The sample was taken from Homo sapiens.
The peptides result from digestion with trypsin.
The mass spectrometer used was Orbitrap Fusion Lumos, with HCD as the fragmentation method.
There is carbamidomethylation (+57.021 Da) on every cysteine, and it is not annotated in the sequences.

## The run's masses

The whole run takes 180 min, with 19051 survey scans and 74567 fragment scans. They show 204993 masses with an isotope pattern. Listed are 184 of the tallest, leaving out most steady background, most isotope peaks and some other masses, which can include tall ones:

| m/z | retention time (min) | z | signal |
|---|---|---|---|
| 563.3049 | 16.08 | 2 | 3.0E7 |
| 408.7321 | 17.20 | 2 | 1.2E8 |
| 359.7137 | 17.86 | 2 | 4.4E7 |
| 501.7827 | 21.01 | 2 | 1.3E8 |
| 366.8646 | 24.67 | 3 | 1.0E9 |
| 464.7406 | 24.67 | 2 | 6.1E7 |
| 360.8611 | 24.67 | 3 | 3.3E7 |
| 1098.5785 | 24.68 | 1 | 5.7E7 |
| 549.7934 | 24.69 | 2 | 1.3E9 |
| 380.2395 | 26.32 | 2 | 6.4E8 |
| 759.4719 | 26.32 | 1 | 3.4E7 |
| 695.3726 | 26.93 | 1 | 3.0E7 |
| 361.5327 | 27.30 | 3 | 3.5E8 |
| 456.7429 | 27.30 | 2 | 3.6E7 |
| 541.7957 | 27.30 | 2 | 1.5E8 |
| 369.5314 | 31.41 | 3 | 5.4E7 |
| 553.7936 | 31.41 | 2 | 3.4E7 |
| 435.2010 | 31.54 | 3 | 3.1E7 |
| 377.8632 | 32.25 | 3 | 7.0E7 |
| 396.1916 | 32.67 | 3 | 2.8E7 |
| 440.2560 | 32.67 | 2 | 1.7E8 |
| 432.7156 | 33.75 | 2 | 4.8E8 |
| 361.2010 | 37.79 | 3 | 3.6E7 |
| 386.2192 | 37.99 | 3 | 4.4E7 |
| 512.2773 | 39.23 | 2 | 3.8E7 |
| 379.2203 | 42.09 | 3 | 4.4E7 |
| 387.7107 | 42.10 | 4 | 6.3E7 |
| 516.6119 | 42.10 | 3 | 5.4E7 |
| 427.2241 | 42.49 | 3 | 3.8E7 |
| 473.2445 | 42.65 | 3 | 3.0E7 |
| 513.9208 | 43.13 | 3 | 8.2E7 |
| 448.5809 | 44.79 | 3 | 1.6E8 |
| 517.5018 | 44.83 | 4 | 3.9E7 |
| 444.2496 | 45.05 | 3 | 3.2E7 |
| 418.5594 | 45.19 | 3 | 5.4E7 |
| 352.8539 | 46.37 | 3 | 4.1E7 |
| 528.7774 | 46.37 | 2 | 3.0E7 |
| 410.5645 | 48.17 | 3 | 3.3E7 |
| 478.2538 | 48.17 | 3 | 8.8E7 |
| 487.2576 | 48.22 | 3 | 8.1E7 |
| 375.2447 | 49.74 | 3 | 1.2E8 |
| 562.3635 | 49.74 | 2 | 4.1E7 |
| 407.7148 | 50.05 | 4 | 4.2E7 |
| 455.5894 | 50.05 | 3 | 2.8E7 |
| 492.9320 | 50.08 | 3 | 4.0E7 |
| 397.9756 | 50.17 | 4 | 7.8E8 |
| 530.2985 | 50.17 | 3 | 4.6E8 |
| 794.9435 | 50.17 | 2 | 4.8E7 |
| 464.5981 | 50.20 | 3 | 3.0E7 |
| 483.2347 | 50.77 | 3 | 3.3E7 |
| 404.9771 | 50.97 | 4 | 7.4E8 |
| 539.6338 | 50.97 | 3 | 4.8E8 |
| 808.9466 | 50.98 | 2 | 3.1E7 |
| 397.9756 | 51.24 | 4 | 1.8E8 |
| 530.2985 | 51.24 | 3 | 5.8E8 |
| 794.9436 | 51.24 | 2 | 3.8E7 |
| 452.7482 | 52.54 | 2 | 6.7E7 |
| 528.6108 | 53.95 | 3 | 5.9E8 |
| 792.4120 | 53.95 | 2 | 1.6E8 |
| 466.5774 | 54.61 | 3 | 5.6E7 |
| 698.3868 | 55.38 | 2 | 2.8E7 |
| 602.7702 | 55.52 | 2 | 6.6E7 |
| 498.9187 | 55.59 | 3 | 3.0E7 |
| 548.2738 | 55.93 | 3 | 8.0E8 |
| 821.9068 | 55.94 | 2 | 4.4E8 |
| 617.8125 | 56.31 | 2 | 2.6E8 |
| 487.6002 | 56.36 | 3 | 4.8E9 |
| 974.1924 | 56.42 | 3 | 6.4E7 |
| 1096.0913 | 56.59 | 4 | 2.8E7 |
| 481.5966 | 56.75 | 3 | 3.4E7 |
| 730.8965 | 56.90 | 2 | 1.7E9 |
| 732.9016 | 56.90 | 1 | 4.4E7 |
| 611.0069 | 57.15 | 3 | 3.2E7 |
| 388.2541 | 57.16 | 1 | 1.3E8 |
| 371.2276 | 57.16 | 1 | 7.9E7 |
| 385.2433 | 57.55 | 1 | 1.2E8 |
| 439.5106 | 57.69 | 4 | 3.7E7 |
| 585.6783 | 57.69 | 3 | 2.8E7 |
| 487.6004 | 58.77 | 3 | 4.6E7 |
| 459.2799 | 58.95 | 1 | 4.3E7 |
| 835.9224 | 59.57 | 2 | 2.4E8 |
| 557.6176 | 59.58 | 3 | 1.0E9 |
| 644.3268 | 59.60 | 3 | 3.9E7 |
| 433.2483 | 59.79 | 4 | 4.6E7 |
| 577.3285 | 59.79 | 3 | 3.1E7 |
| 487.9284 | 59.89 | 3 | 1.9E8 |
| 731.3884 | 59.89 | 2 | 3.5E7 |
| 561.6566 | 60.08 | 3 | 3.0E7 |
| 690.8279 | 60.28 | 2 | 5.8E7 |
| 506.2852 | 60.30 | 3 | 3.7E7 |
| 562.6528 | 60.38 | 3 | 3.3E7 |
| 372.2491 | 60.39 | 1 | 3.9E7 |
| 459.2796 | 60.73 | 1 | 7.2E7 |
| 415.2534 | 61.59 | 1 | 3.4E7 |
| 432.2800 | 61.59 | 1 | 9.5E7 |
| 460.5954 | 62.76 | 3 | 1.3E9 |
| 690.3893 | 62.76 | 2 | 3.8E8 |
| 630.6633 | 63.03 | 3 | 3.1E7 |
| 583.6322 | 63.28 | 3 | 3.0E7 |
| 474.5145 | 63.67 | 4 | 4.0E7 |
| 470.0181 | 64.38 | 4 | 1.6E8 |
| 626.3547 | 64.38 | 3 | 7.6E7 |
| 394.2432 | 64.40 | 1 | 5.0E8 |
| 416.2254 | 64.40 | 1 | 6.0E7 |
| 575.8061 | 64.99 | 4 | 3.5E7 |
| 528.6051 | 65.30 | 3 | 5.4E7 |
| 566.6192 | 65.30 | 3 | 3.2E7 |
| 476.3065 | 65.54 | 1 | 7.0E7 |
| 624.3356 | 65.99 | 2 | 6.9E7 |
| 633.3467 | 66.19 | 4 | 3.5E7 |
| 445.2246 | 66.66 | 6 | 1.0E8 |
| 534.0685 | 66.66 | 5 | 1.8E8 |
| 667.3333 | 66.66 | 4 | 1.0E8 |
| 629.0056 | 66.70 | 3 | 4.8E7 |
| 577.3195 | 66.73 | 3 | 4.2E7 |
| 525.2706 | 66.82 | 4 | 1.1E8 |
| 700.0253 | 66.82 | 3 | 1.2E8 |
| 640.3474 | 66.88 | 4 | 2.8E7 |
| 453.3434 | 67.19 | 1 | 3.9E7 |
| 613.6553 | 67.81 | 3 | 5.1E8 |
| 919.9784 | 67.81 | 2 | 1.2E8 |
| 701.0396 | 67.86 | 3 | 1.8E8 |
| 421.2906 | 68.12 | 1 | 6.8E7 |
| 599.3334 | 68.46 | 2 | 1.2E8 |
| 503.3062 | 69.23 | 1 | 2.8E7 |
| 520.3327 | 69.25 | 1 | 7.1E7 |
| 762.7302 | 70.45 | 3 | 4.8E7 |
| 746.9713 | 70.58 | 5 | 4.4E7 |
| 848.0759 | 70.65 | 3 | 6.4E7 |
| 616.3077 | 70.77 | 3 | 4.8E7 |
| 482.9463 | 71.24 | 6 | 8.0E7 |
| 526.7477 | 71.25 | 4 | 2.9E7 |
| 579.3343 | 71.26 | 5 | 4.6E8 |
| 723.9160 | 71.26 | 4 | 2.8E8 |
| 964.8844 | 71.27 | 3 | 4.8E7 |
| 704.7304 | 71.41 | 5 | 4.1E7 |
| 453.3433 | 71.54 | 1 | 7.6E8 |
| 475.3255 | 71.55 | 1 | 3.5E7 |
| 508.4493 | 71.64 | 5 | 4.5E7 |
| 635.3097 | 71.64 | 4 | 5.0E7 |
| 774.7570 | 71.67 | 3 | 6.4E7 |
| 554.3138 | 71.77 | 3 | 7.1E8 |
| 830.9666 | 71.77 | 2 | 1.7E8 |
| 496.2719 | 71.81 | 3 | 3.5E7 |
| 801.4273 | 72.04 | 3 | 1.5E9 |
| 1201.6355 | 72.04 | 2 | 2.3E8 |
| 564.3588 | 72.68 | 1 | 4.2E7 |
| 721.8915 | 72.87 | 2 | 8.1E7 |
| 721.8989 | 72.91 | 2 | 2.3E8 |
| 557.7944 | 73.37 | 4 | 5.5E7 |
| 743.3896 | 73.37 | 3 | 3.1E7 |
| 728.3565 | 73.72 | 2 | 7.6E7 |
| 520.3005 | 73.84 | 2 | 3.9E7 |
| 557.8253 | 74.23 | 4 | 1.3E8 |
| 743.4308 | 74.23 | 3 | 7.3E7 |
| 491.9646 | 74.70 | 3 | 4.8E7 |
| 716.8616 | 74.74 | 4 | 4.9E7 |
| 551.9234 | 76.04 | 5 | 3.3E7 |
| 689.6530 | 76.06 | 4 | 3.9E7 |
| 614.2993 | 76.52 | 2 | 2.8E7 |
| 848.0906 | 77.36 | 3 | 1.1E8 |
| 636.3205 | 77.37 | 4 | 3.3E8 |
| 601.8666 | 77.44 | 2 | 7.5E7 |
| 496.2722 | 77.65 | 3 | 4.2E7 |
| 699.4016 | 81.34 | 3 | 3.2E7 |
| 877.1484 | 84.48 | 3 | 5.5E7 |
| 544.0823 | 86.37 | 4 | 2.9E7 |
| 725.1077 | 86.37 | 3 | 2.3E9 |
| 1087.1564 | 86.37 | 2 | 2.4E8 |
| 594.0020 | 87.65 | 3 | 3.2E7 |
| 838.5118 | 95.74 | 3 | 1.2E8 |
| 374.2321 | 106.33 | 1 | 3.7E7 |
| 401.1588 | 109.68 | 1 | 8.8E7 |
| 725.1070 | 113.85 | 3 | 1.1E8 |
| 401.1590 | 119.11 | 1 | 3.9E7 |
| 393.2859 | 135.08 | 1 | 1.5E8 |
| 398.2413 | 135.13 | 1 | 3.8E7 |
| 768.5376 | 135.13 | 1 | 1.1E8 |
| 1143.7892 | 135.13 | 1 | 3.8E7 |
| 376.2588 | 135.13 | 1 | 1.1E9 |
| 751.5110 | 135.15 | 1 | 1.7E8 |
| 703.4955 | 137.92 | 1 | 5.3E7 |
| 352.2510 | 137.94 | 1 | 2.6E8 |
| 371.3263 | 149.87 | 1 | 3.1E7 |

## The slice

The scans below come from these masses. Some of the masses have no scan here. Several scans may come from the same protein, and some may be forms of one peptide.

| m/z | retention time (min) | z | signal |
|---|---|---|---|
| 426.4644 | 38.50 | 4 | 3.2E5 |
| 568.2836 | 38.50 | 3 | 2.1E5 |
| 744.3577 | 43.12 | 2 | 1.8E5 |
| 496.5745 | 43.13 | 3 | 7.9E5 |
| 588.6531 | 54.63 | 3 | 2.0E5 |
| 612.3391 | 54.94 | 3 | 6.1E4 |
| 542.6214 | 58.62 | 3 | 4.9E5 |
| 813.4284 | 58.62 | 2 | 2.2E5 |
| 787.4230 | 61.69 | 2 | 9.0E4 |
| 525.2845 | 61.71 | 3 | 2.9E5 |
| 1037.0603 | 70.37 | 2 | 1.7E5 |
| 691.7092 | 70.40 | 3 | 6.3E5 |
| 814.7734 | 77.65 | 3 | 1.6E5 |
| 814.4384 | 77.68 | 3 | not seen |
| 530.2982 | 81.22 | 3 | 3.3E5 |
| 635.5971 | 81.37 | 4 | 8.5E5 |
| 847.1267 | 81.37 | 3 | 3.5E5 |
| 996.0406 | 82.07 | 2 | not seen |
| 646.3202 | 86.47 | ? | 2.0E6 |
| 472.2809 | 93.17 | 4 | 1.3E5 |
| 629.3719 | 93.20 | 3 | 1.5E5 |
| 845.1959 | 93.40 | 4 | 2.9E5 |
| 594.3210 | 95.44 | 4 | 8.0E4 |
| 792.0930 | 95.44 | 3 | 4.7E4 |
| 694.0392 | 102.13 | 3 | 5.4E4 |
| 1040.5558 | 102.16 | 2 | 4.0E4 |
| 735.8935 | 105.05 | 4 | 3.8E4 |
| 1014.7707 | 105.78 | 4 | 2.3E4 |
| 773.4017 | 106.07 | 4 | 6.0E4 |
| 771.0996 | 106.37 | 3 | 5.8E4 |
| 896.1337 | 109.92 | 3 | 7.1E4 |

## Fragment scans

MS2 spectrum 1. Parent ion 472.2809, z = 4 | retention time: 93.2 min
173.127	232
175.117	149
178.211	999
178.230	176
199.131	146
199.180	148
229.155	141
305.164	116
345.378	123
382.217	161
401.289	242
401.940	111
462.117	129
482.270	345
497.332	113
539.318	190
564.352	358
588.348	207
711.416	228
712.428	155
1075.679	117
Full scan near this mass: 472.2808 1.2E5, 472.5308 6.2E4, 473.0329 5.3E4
Proposed peptide: TVALGHRLDIVFYLLR (highly likely)
Assigned peaks:
173.13,a(2)
175.12,y(1)
401.29,y(3)
482.27,b(9)^2+
564.35,y(4)
588.35,b(11)^2+
711.42,y(5)

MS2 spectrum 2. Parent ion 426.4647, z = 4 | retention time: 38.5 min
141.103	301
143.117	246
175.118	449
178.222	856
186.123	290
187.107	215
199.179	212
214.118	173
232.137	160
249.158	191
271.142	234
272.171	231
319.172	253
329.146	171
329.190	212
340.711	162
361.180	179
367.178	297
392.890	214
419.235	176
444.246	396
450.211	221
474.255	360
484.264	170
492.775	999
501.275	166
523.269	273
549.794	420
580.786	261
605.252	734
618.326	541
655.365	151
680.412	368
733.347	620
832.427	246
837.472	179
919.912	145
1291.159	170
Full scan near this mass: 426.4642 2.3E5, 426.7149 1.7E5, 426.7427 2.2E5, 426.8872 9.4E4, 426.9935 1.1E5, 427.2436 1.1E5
Proposed peptide: SK(gg)NVDVNVKDEEGR (almost certain)
Assigned peaks:
175.12,y(1)
232.14,y(2)
329.15,internal NVD
361.18,y(3)
367.18,y(6)^2+
523.27,y(9)^2+
549.79,b(9)^2+
580.79,y(10)^2+
605.25,y(5)
733.35,y(6)
832.43,y(7)

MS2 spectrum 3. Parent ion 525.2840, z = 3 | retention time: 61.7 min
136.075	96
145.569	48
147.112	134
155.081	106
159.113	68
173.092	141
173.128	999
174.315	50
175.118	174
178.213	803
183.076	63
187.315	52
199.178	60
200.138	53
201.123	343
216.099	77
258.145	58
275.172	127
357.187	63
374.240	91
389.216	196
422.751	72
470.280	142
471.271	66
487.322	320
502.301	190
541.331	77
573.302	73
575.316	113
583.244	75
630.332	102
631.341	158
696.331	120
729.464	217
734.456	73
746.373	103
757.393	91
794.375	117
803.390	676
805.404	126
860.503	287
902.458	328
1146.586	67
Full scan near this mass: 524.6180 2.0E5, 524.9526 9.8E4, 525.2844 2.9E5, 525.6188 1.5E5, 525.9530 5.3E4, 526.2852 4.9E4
Proposed peptide: EAATNNLMK(gg)LVQK (almost certain)
Assigned peaks:
147.11,y(1)
173.09,a(2)
183.08,b(2)-18
258.15,y(2)-17
275.17,y(2)
374.24,y(3)
487.32,y(4)
583.24,b(6)-18
696.33,b(7)-18
729.46,y(5)
860.50,y(6)

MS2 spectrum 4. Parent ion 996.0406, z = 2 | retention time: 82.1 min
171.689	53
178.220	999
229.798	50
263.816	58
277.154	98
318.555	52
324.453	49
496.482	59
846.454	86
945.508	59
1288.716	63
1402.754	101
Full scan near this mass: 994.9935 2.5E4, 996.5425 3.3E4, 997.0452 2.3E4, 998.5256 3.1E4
Proposed peptide: LYLAQNTK(gg)VLQMLEGR (highly likely)
Assigned peaks:
277.15,b(2)
846.45,y(7)
945.51,y(8)
1288.72,y(10)
1402.75,y(11)

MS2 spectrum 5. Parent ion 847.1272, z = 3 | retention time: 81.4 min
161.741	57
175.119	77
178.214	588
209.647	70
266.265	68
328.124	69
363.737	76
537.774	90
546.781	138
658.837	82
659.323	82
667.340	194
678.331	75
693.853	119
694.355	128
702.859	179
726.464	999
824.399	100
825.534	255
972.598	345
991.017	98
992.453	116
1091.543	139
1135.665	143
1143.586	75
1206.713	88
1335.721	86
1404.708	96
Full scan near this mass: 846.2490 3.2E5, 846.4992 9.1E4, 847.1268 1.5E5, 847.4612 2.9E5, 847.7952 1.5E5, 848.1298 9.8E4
Proposed peptide: QISQEHTPVALEAYFVPLVK(gg)R (highly likely)
Assigned peaks:
175.12,y(1)
363.74,y(5)^2+
537.77,b(10)-17^2+
658.84,b(12)-17^2+
667.34,b(12)^2+
693.85,b(13)-18^2+
694.36,b(13)-17^2+
702.86,b(13)^2+
726.46,y(5)
824.40,b(7)
825.53,y(6)
972.60,y(7)
1091.54,b(10)
1135.67,y(8)
1206.71,y(9)
1335.72,y(10)
1404.71,b(13)

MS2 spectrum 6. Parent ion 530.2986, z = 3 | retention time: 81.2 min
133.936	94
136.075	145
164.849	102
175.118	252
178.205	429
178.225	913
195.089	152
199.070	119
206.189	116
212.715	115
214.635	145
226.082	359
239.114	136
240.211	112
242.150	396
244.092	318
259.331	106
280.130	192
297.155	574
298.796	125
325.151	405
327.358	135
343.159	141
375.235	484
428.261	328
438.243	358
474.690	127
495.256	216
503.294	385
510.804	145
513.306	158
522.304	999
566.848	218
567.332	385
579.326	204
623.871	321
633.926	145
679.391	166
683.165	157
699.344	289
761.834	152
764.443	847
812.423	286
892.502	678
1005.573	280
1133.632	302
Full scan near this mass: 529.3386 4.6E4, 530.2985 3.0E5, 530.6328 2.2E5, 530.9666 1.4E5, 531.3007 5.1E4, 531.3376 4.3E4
Proposed peptide: ENVLGALQK(gg)FSLR (almost certain)
Assigned peaks:
175.12,y(1)
226.08,b(2)-18
242.15,internal LQ
244.09,b(2)
325.15,b(3)-18
343.16,b(3)
375.24,y(3)
438.24,b(4)-18
495.26,b(5)-18
503.29,y(7)^2+
522.30,y(4)
567.33,y(9)^2+
623.87,y(10)^2+
764.44,y(5)
892.50,y(6)
1005.57,y(7)
1133.63,y(9)

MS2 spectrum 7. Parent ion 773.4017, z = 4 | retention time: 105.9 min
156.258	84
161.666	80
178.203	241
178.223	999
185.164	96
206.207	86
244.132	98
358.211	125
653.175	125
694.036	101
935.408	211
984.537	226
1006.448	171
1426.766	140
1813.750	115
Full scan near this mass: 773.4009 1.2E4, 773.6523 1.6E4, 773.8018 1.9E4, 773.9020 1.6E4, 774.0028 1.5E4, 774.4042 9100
Proposed peptide: VLELDSVK(gg)SEIVPLFTSLASDEQDSVR (about even)
Assigned peaks:
185.16,a(2)
358.21,internal PLF
935.41,y(8)
1006.45,y(9)
1426.77,b(12)

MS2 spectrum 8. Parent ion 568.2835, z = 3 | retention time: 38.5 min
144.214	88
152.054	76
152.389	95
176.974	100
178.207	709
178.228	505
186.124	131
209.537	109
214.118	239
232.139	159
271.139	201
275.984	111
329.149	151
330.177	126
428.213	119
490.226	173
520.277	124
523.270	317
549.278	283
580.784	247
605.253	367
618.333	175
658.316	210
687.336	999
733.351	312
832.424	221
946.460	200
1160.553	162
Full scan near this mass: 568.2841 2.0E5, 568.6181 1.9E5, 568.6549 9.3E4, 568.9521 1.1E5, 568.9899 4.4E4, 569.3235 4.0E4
Same neutral mass as scan 2, in a different charge state and at about the same time. Recurring here: scan 2's y(2), y(5), y(6), y(7), y(9)^2+ and y(10)^2+.
Proposed peptide: SK(gg)NVDVNVKDEEGR (almost certain)
Assigned peaks:
186.12,internal NV-28
214.12,internal NV
232.14,y(2)
329.15,internal NVD
330.18,b(2)
428.21,internal NVDV
490.23,y(4)
523.27,y(9)^2+
580.78,y(10)^2+
605.25,y(5)
658.32,b(5)
687.34,y(12)^2+
733.35,y(6)
832.42,y(7)
946.46,y(8)
1160.55,y(10)

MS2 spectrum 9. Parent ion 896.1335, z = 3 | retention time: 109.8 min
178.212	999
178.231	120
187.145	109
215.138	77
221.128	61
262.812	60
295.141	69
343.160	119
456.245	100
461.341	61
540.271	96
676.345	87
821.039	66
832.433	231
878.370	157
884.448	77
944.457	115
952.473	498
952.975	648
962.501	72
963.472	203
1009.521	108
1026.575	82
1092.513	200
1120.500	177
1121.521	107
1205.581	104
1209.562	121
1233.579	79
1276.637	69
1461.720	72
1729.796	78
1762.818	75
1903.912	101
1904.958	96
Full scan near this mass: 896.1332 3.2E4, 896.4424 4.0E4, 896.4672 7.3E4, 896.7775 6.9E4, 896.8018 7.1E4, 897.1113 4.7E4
Proposed peptide: ITLNDLIPAFQNLLK(gg)DCEAEVR (about even)
Assigned peaks:
187.15,a(2)
215.14,b(2)
343.16,internal LND
456.25,internal LNDL
540.27,b(5)-17
878.37,y(7)
952.47,y(15)^2+
952.98,y(15)^2+ 13C
1120.50,y(8)
1233.58,y(9)
1903.91,y(15)

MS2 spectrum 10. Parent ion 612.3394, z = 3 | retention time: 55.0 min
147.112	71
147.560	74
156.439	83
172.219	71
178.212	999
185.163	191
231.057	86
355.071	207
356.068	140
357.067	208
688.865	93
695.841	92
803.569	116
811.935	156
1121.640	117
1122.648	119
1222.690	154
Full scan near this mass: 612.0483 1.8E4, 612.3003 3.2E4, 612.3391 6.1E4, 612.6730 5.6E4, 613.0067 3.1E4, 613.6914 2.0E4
Proposed peptide: IVNSAQTGSFK(gg)QLTVK (highly likely)
Assigned peaks:
147.11,y(1)
185.16,a(2)
811.94,y(14)^2+
1121.64,y(9)
1122.65,y(9) 13C
1222.69,y(10)

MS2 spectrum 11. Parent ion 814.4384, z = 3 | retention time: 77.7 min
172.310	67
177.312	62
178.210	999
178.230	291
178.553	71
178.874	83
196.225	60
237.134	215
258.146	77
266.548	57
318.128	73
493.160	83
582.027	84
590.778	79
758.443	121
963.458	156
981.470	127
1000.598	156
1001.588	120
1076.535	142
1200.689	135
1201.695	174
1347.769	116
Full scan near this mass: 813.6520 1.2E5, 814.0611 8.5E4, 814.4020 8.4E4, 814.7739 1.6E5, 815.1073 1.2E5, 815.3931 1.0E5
Proposed peptide: VHQLEDTASIFSLK(gg)EIQLQK (highly likely)
Assigned peaks:
237.13,b(2)
258.15,y(2)-17
758.44,y(6)
963.46,b(9)-18
981.47,b(9)
1000.60,y(7)
1076.54,b(10)-18
1200.69,y(9)
1201.70,y(9) 13C
1347.77,y(10)

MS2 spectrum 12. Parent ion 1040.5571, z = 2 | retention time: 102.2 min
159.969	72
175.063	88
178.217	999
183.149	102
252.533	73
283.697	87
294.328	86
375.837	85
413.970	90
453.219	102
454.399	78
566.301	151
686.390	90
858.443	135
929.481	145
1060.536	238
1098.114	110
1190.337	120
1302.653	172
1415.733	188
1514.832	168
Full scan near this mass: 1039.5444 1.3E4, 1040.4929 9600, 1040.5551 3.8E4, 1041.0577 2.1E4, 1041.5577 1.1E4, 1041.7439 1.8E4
Proposed peptide: (pyro)-QMLPIVLK(gg)MAGDQVANVR (highly likely)
Assigned peaks:
453.22,b(4)
566.30,b(5)
686.39,y(6)
858.44,y(8)
929.48,y(9)
1060.54,y(10)
1302.65,y(11)
1415.73,y(12)
1514.83,y(13)

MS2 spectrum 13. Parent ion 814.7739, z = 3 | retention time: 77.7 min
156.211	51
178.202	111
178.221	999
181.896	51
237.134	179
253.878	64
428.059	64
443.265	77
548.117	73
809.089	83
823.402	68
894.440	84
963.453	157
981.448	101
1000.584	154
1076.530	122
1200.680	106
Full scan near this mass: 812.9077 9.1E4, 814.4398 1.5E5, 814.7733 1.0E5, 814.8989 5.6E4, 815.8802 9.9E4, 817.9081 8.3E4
Proposed peptide: VHQLEDTASIFSLK(gg)EIQLQK with an M+1 precursor (highly likely)
Assigned peaks:
237.13,b(2)
443.27,internal SLK(gg)
823.40,b(7)
894.44,b(8)
963.45,b(9)-18
981.45,b(9)
1000.58,y(7)
1076.53,b(10)-18
1200.68,y(9)

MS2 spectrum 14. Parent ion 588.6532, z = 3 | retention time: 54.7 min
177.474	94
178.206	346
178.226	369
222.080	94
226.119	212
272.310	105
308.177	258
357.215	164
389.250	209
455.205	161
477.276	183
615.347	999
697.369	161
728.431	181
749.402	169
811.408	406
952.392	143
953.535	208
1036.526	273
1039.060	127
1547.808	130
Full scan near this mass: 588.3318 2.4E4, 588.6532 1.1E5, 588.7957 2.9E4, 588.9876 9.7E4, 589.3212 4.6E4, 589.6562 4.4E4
Proposed peptide: KLDPGWNPQIPEK(gg)K (highly likely)
Assigned peaks:
226.12,internal PQ
308.18,y(4)^2+
357.22,b(3)
389.25,y(2)
455.21,internal PGWN
477.28,y(7)^2+
615.35,y(4)
697.37,b(6)
728.43,y(5)
811.41,b(7)
953.54,y(7)
1036.53,b(9)

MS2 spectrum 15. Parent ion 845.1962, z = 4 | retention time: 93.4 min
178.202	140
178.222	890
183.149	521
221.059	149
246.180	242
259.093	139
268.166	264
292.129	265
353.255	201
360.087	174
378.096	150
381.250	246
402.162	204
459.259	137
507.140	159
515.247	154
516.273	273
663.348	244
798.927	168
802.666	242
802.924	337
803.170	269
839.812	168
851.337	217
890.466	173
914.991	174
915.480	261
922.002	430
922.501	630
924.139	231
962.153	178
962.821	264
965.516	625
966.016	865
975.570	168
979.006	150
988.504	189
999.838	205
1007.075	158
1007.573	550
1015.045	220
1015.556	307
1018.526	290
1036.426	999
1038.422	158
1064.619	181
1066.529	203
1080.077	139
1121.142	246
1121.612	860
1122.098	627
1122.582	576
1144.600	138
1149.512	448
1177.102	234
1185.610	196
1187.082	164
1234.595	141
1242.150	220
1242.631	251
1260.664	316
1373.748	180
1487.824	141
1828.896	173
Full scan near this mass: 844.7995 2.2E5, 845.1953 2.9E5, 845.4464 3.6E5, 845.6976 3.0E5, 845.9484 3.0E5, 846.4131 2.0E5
Proposed peptide: IGPILDTNALQGEVKPVLQK(gg)LGQDEDMDVK (highly likely)
Assigned peaks:
246.18,y(2)
268.17,b(3)
353.26,a(4)
381.25,b(4)
402.16,internal DTNA
802.67,y(28)^4+
802.92,y(28)^4+ 13C
803.17,y(28)^4+ 13C2
851.34,y(7)
962.15,y(25)^3+
979.01,y(16)^2+
999.84,y(26)^3+
1036.43,y(9)
1149.51,y(10)
1177.10,y(20)-17^2+
1185.61,y(20)^2+
1242.15,y(21)^2+
1828.90,y(15)

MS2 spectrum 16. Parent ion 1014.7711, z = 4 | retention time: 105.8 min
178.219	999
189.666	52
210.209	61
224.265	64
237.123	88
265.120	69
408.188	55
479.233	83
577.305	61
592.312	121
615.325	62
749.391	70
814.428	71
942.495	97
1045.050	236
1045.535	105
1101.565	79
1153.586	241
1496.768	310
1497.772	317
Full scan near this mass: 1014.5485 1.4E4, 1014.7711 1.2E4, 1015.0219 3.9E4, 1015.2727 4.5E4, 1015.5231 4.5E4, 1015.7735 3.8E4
Proposed peptide: TYLETK(gg)GAALSQTTEFLPFYALPFVPNPMVHPSFK (about even)
Assigned peaks:
237.12,a(2)
265.12,b(2)
479.23,internal PFYA
577.31,y(10)^2+
592.31,internal PFYAL
615.33,y(5)
942.50,y(8)
1153.59,y(10)
1496.77,y(13)
1497.77,y(13) 13C

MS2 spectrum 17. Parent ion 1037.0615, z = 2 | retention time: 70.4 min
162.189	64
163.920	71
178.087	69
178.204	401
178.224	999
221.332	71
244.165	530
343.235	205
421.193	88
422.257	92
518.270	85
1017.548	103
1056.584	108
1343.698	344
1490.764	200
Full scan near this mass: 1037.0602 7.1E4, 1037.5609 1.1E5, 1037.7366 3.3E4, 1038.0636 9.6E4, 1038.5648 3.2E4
Proposed peptide: LVQK(gg)FGTEWAQNTIVPK (highly likely)
Assigned peaks:
244.17,y(2)
343.24,y(3)
518.27,internal QK(gg)F
1017.55,b(8)
1056.58,y(9)
1343.70,y(12)
1490.76,y(13)

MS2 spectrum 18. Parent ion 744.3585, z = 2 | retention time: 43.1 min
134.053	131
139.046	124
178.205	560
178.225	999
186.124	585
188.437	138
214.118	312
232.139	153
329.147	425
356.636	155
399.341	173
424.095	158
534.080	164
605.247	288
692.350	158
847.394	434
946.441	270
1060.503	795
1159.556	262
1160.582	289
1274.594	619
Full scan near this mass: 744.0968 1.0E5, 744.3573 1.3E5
Proposed peptide: NVDVNVK(gg)DEEGR (almost certain)
Assigned peaks:
186.12,a(2)
214.12,b(2)
232.14,y(2)
329.15,b(3)
605.25,y(5)
847.39,y(6)
946.44,y(7)
1060.50,y(8)
1159.56,y(9)
1274.59,y(10)

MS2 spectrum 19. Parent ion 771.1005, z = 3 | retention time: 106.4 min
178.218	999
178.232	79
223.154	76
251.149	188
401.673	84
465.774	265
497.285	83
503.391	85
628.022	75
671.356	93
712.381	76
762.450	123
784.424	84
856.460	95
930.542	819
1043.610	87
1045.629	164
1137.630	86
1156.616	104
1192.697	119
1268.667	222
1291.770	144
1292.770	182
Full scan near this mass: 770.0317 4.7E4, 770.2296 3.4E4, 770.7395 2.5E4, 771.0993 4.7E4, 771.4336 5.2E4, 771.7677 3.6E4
Proposed peptide: AMGPK(gg)ITLNDLIPAFQNLLK (about even)
Assigned peaks:
465.77,y(8)^2+
671.36,internal PAFQNL
712.38,b(6)
762.45,y(6)
930.54,y(8)
1268.67,b(11)

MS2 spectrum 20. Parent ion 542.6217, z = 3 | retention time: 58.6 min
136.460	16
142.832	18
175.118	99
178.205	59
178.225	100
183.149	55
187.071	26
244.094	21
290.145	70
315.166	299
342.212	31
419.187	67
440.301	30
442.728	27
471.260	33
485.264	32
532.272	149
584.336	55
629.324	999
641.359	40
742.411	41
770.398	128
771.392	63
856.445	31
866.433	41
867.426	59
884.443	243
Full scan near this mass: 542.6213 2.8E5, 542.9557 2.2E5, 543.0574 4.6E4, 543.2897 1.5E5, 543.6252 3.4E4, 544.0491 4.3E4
Proposed peptide: VK(gg)ELGENLPIEDR (almost certain)
Assigned peaks:
175.12,y(1)
187.07,internal GE
244.09,internal EN
290.15,y(2)
315.17,y(5)^2+
342.21,b(2)
419.19,y(3)
442.73,b(7)^2+
471.26,b(3)
532.27,y(4)
584.34,b(4)
629.32,y(5)
641.36,b(5)
742.41,y(6)
770.40,b(6)
856.45,y(7)
866.43,b(7)-18
867.43,b(7)-17
884.44,b(7)

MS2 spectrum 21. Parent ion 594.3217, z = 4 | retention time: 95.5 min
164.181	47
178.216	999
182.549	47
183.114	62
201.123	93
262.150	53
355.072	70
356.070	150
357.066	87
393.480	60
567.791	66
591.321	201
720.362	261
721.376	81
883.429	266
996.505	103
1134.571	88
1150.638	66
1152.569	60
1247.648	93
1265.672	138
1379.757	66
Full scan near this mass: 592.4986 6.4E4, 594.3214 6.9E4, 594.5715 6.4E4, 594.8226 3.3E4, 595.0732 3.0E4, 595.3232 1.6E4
Proposed peptide: LDTDGIHLLSSLLLYESK(gg)SR (highly likely)
Assigned peaks:
201.12,a(2)
262.15,y(2)
567.79,b(11)-18^2+
591.32,y(4)
720.36,y(5)
883.43,y(6)
996.51,y(7)
1134.57,b(11)-18
1247.65,b(12)-18
1265.67,b(12)

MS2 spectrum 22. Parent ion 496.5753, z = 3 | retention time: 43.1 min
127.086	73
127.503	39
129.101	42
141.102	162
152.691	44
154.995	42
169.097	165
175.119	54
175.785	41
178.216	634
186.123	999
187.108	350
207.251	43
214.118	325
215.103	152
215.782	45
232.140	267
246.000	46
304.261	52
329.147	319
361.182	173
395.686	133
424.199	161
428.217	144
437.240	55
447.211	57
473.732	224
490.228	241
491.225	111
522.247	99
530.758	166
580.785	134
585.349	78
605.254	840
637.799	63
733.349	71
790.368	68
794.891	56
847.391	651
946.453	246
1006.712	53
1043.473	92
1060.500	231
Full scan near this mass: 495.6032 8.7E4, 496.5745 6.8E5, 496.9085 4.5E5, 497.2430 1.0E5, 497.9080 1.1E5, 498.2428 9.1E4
The same neutral mass as scan 18, at another charge and at about the same time. The peaks in common include that scan's b(2), b(3), y(2), y(5), y(6), y(7) and y(8).
Proposed peptide: NVDVNVK(gg)DEEGR (almost certain)
Assigned peaks:
175.12,y(1)
186.12,a(2)
187.11,internal VD-28
214.12,b(2)
215.10,internal VD
232.14,y(2)
329.15,b(3)
361.18,y(3)
424.20,y(6)^2+
428.22,b(4)
473.73,y(7)^2+
490.23,y(4)
530.76,y(8)^2+
605.25,y(5)
637.80,y(10)^2+
847.39,y(6)
946.45,y(7)
1043.47,y(8)-17
1060.50,y(8)

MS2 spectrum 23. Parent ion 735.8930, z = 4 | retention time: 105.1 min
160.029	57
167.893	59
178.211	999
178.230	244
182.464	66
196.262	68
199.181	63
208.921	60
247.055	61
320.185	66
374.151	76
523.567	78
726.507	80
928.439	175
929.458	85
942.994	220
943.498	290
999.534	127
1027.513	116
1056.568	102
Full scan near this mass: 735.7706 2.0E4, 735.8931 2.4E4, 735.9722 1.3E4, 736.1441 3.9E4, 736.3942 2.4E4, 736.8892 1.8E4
Proposed peptide: ETIIMNQILPYIK(gg)ELVSDTNQHVK (about even)
Assigned peaks:
374.15,internal MNQ
928.44,y(8)
942.99,y(15)^2+
943.50,b(8)
999.53,y(16)^2+
1027.51,y(9)
1056.57,b(9)

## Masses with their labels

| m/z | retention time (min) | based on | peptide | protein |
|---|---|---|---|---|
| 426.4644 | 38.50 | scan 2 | SK(gg)NVDVNVKDEEGR | ACBD6 |
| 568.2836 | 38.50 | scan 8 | SK(gg)NVDVNVKDEEGR | ACBD6 |
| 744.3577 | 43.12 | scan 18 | NVDVNVK(gg)DEEGR | ACBD6 |
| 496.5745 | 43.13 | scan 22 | NVDVNVK(gg)DEEGR | ACBD6 |
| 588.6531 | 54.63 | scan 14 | KLDPGWNPQIPEK(gg)K | ACBD6 |
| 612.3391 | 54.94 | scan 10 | IVNSAQTGSFK(gg)QLTVK | ATP5MG |
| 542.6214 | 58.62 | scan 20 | VK(gg)ELGENLPIEDR | PPP2R1B |
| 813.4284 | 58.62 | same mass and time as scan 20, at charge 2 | VK(gg)ELGENLPIEDR | PPP2R1B |
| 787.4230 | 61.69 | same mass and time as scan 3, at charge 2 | EAATNNLMK(gg)LVQK | PPP2R1B |
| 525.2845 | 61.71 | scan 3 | EAATNNLMK(gg)LVQK | PPP2R1B |
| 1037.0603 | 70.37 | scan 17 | LVQK(gg)FGTEWAQNTIVPK | PPP2R1B |
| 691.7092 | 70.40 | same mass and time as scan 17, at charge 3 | LVQK(gg)FGTEWAQNTIVPK | PPP2R1B |
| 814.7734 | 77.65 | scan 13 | VHQLEDTASIFSLK(gg)EIQLQK with an M+1 precursor | CDK18 |
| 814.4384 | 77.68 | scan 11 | VHQLEDTASIFSLK(gg)EIQLQK | CDK18 |
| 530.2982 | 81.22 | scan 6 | ENVLGALQK(gg)FSLR | ARMC9 |
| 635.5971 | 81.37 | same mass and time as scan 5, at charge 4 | QISQEHTPVALEAYFVPLVK(gg)R | PPP2R1B |
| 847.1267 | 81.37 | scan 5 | QISQEHTPVALEAYFVPLVK(gg)R | PPP2R1B |
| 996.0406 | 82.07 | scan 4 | LYLAQNTK(gg)VLQMLEGR | ARMC9 |
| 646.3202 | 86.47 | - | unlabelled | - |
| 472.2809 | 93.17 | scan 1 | TVALGHRLDIVFYLLR | PSMD6 |
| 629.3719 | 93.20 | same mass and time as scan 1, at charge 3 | TVALGHRLDIVFYLLR | PSMD6 |
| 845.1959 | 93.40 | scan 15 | IGPILDTNALQGEVKPVLQK(gg)LGQDEDMDVK | PPP2R1B |
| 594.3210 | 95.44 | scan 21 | LDTDGIHLLSSLLLYESK(gg)SR | CDK18 |
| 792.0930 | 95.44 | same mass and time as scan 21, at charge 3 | LDTDGIHLLSSLLLYESK(gg)SR | CDK18 |
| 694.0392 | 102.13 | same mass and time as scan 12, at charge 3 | (pyro)-QMLPIVLK(gg)MAGDQVANVR | PPP2R1B |
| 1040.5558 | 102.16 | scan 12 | (pyro)-QMLPIVLK(gg)MAGDQVANVR | PPP2R1B |
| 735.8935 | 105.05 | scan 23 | ETIIMNQILPYIK(gg)ELVSDTNQHVK (uncertain) | PPP2R1B, if the peptide is right |
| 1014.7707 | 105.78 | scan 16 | TYLETK(gg)GAALSQTTEFLPFYALPFVPNPMVHPSFK (uncertain) | ARMC9, if the peptide is right |
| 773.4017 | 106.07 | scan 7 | VLELDSVK(gg)SEIVPLFTSLASDEQDSVR (uncertain) | PPP2R1B, if the peptide is right |
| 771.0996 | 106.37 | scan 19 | AMGPK(gg)ITLNDLIPAFQNLLK (uncertain) | PPP2R1B, if the peptide is right |
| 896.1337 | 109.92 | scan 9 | ITLNDLIPAFQNLLK(gg)DCEAEVR (uncertain) | PPP2R1B, if the peptide is right |

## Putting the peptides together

- Scans 2, 8, 14, 18 and 22: 3 peptides of Acyl-CoA-binding domain-containing protein 6 (ACBD6, Q9BR61). These scans cover residues 120-133 and 180-193 of its 282 residues.
- Scans 3, 5, 12, 15, 17 and 20: 6 peptides of Serine/threonine-protein phosphatase 2A 65 kDa regulatory subunit A beta isoform (PPP2R1B, P30154). These scans cover residues 126-146, 318-330, 472-497, 532-549 and 559-588 of its 601 residues. Scans 7, 9, 19 and 23 may belong here too.
- Scans 4 and 6: 2 peptides of LisH domain-containing protein ARMC9 (ARMC9, Q7Z3E5). These scans cover residues 406-421 and 433-445 of its 818 residues. Scan 16 may belong here too.
- Scans 11, 13 and 21: 2 peptides of Cyclin-dependent kinase 18 (CDK18, Q07002). These scans cover residues 394-413 and 432-451 of its 474 residues.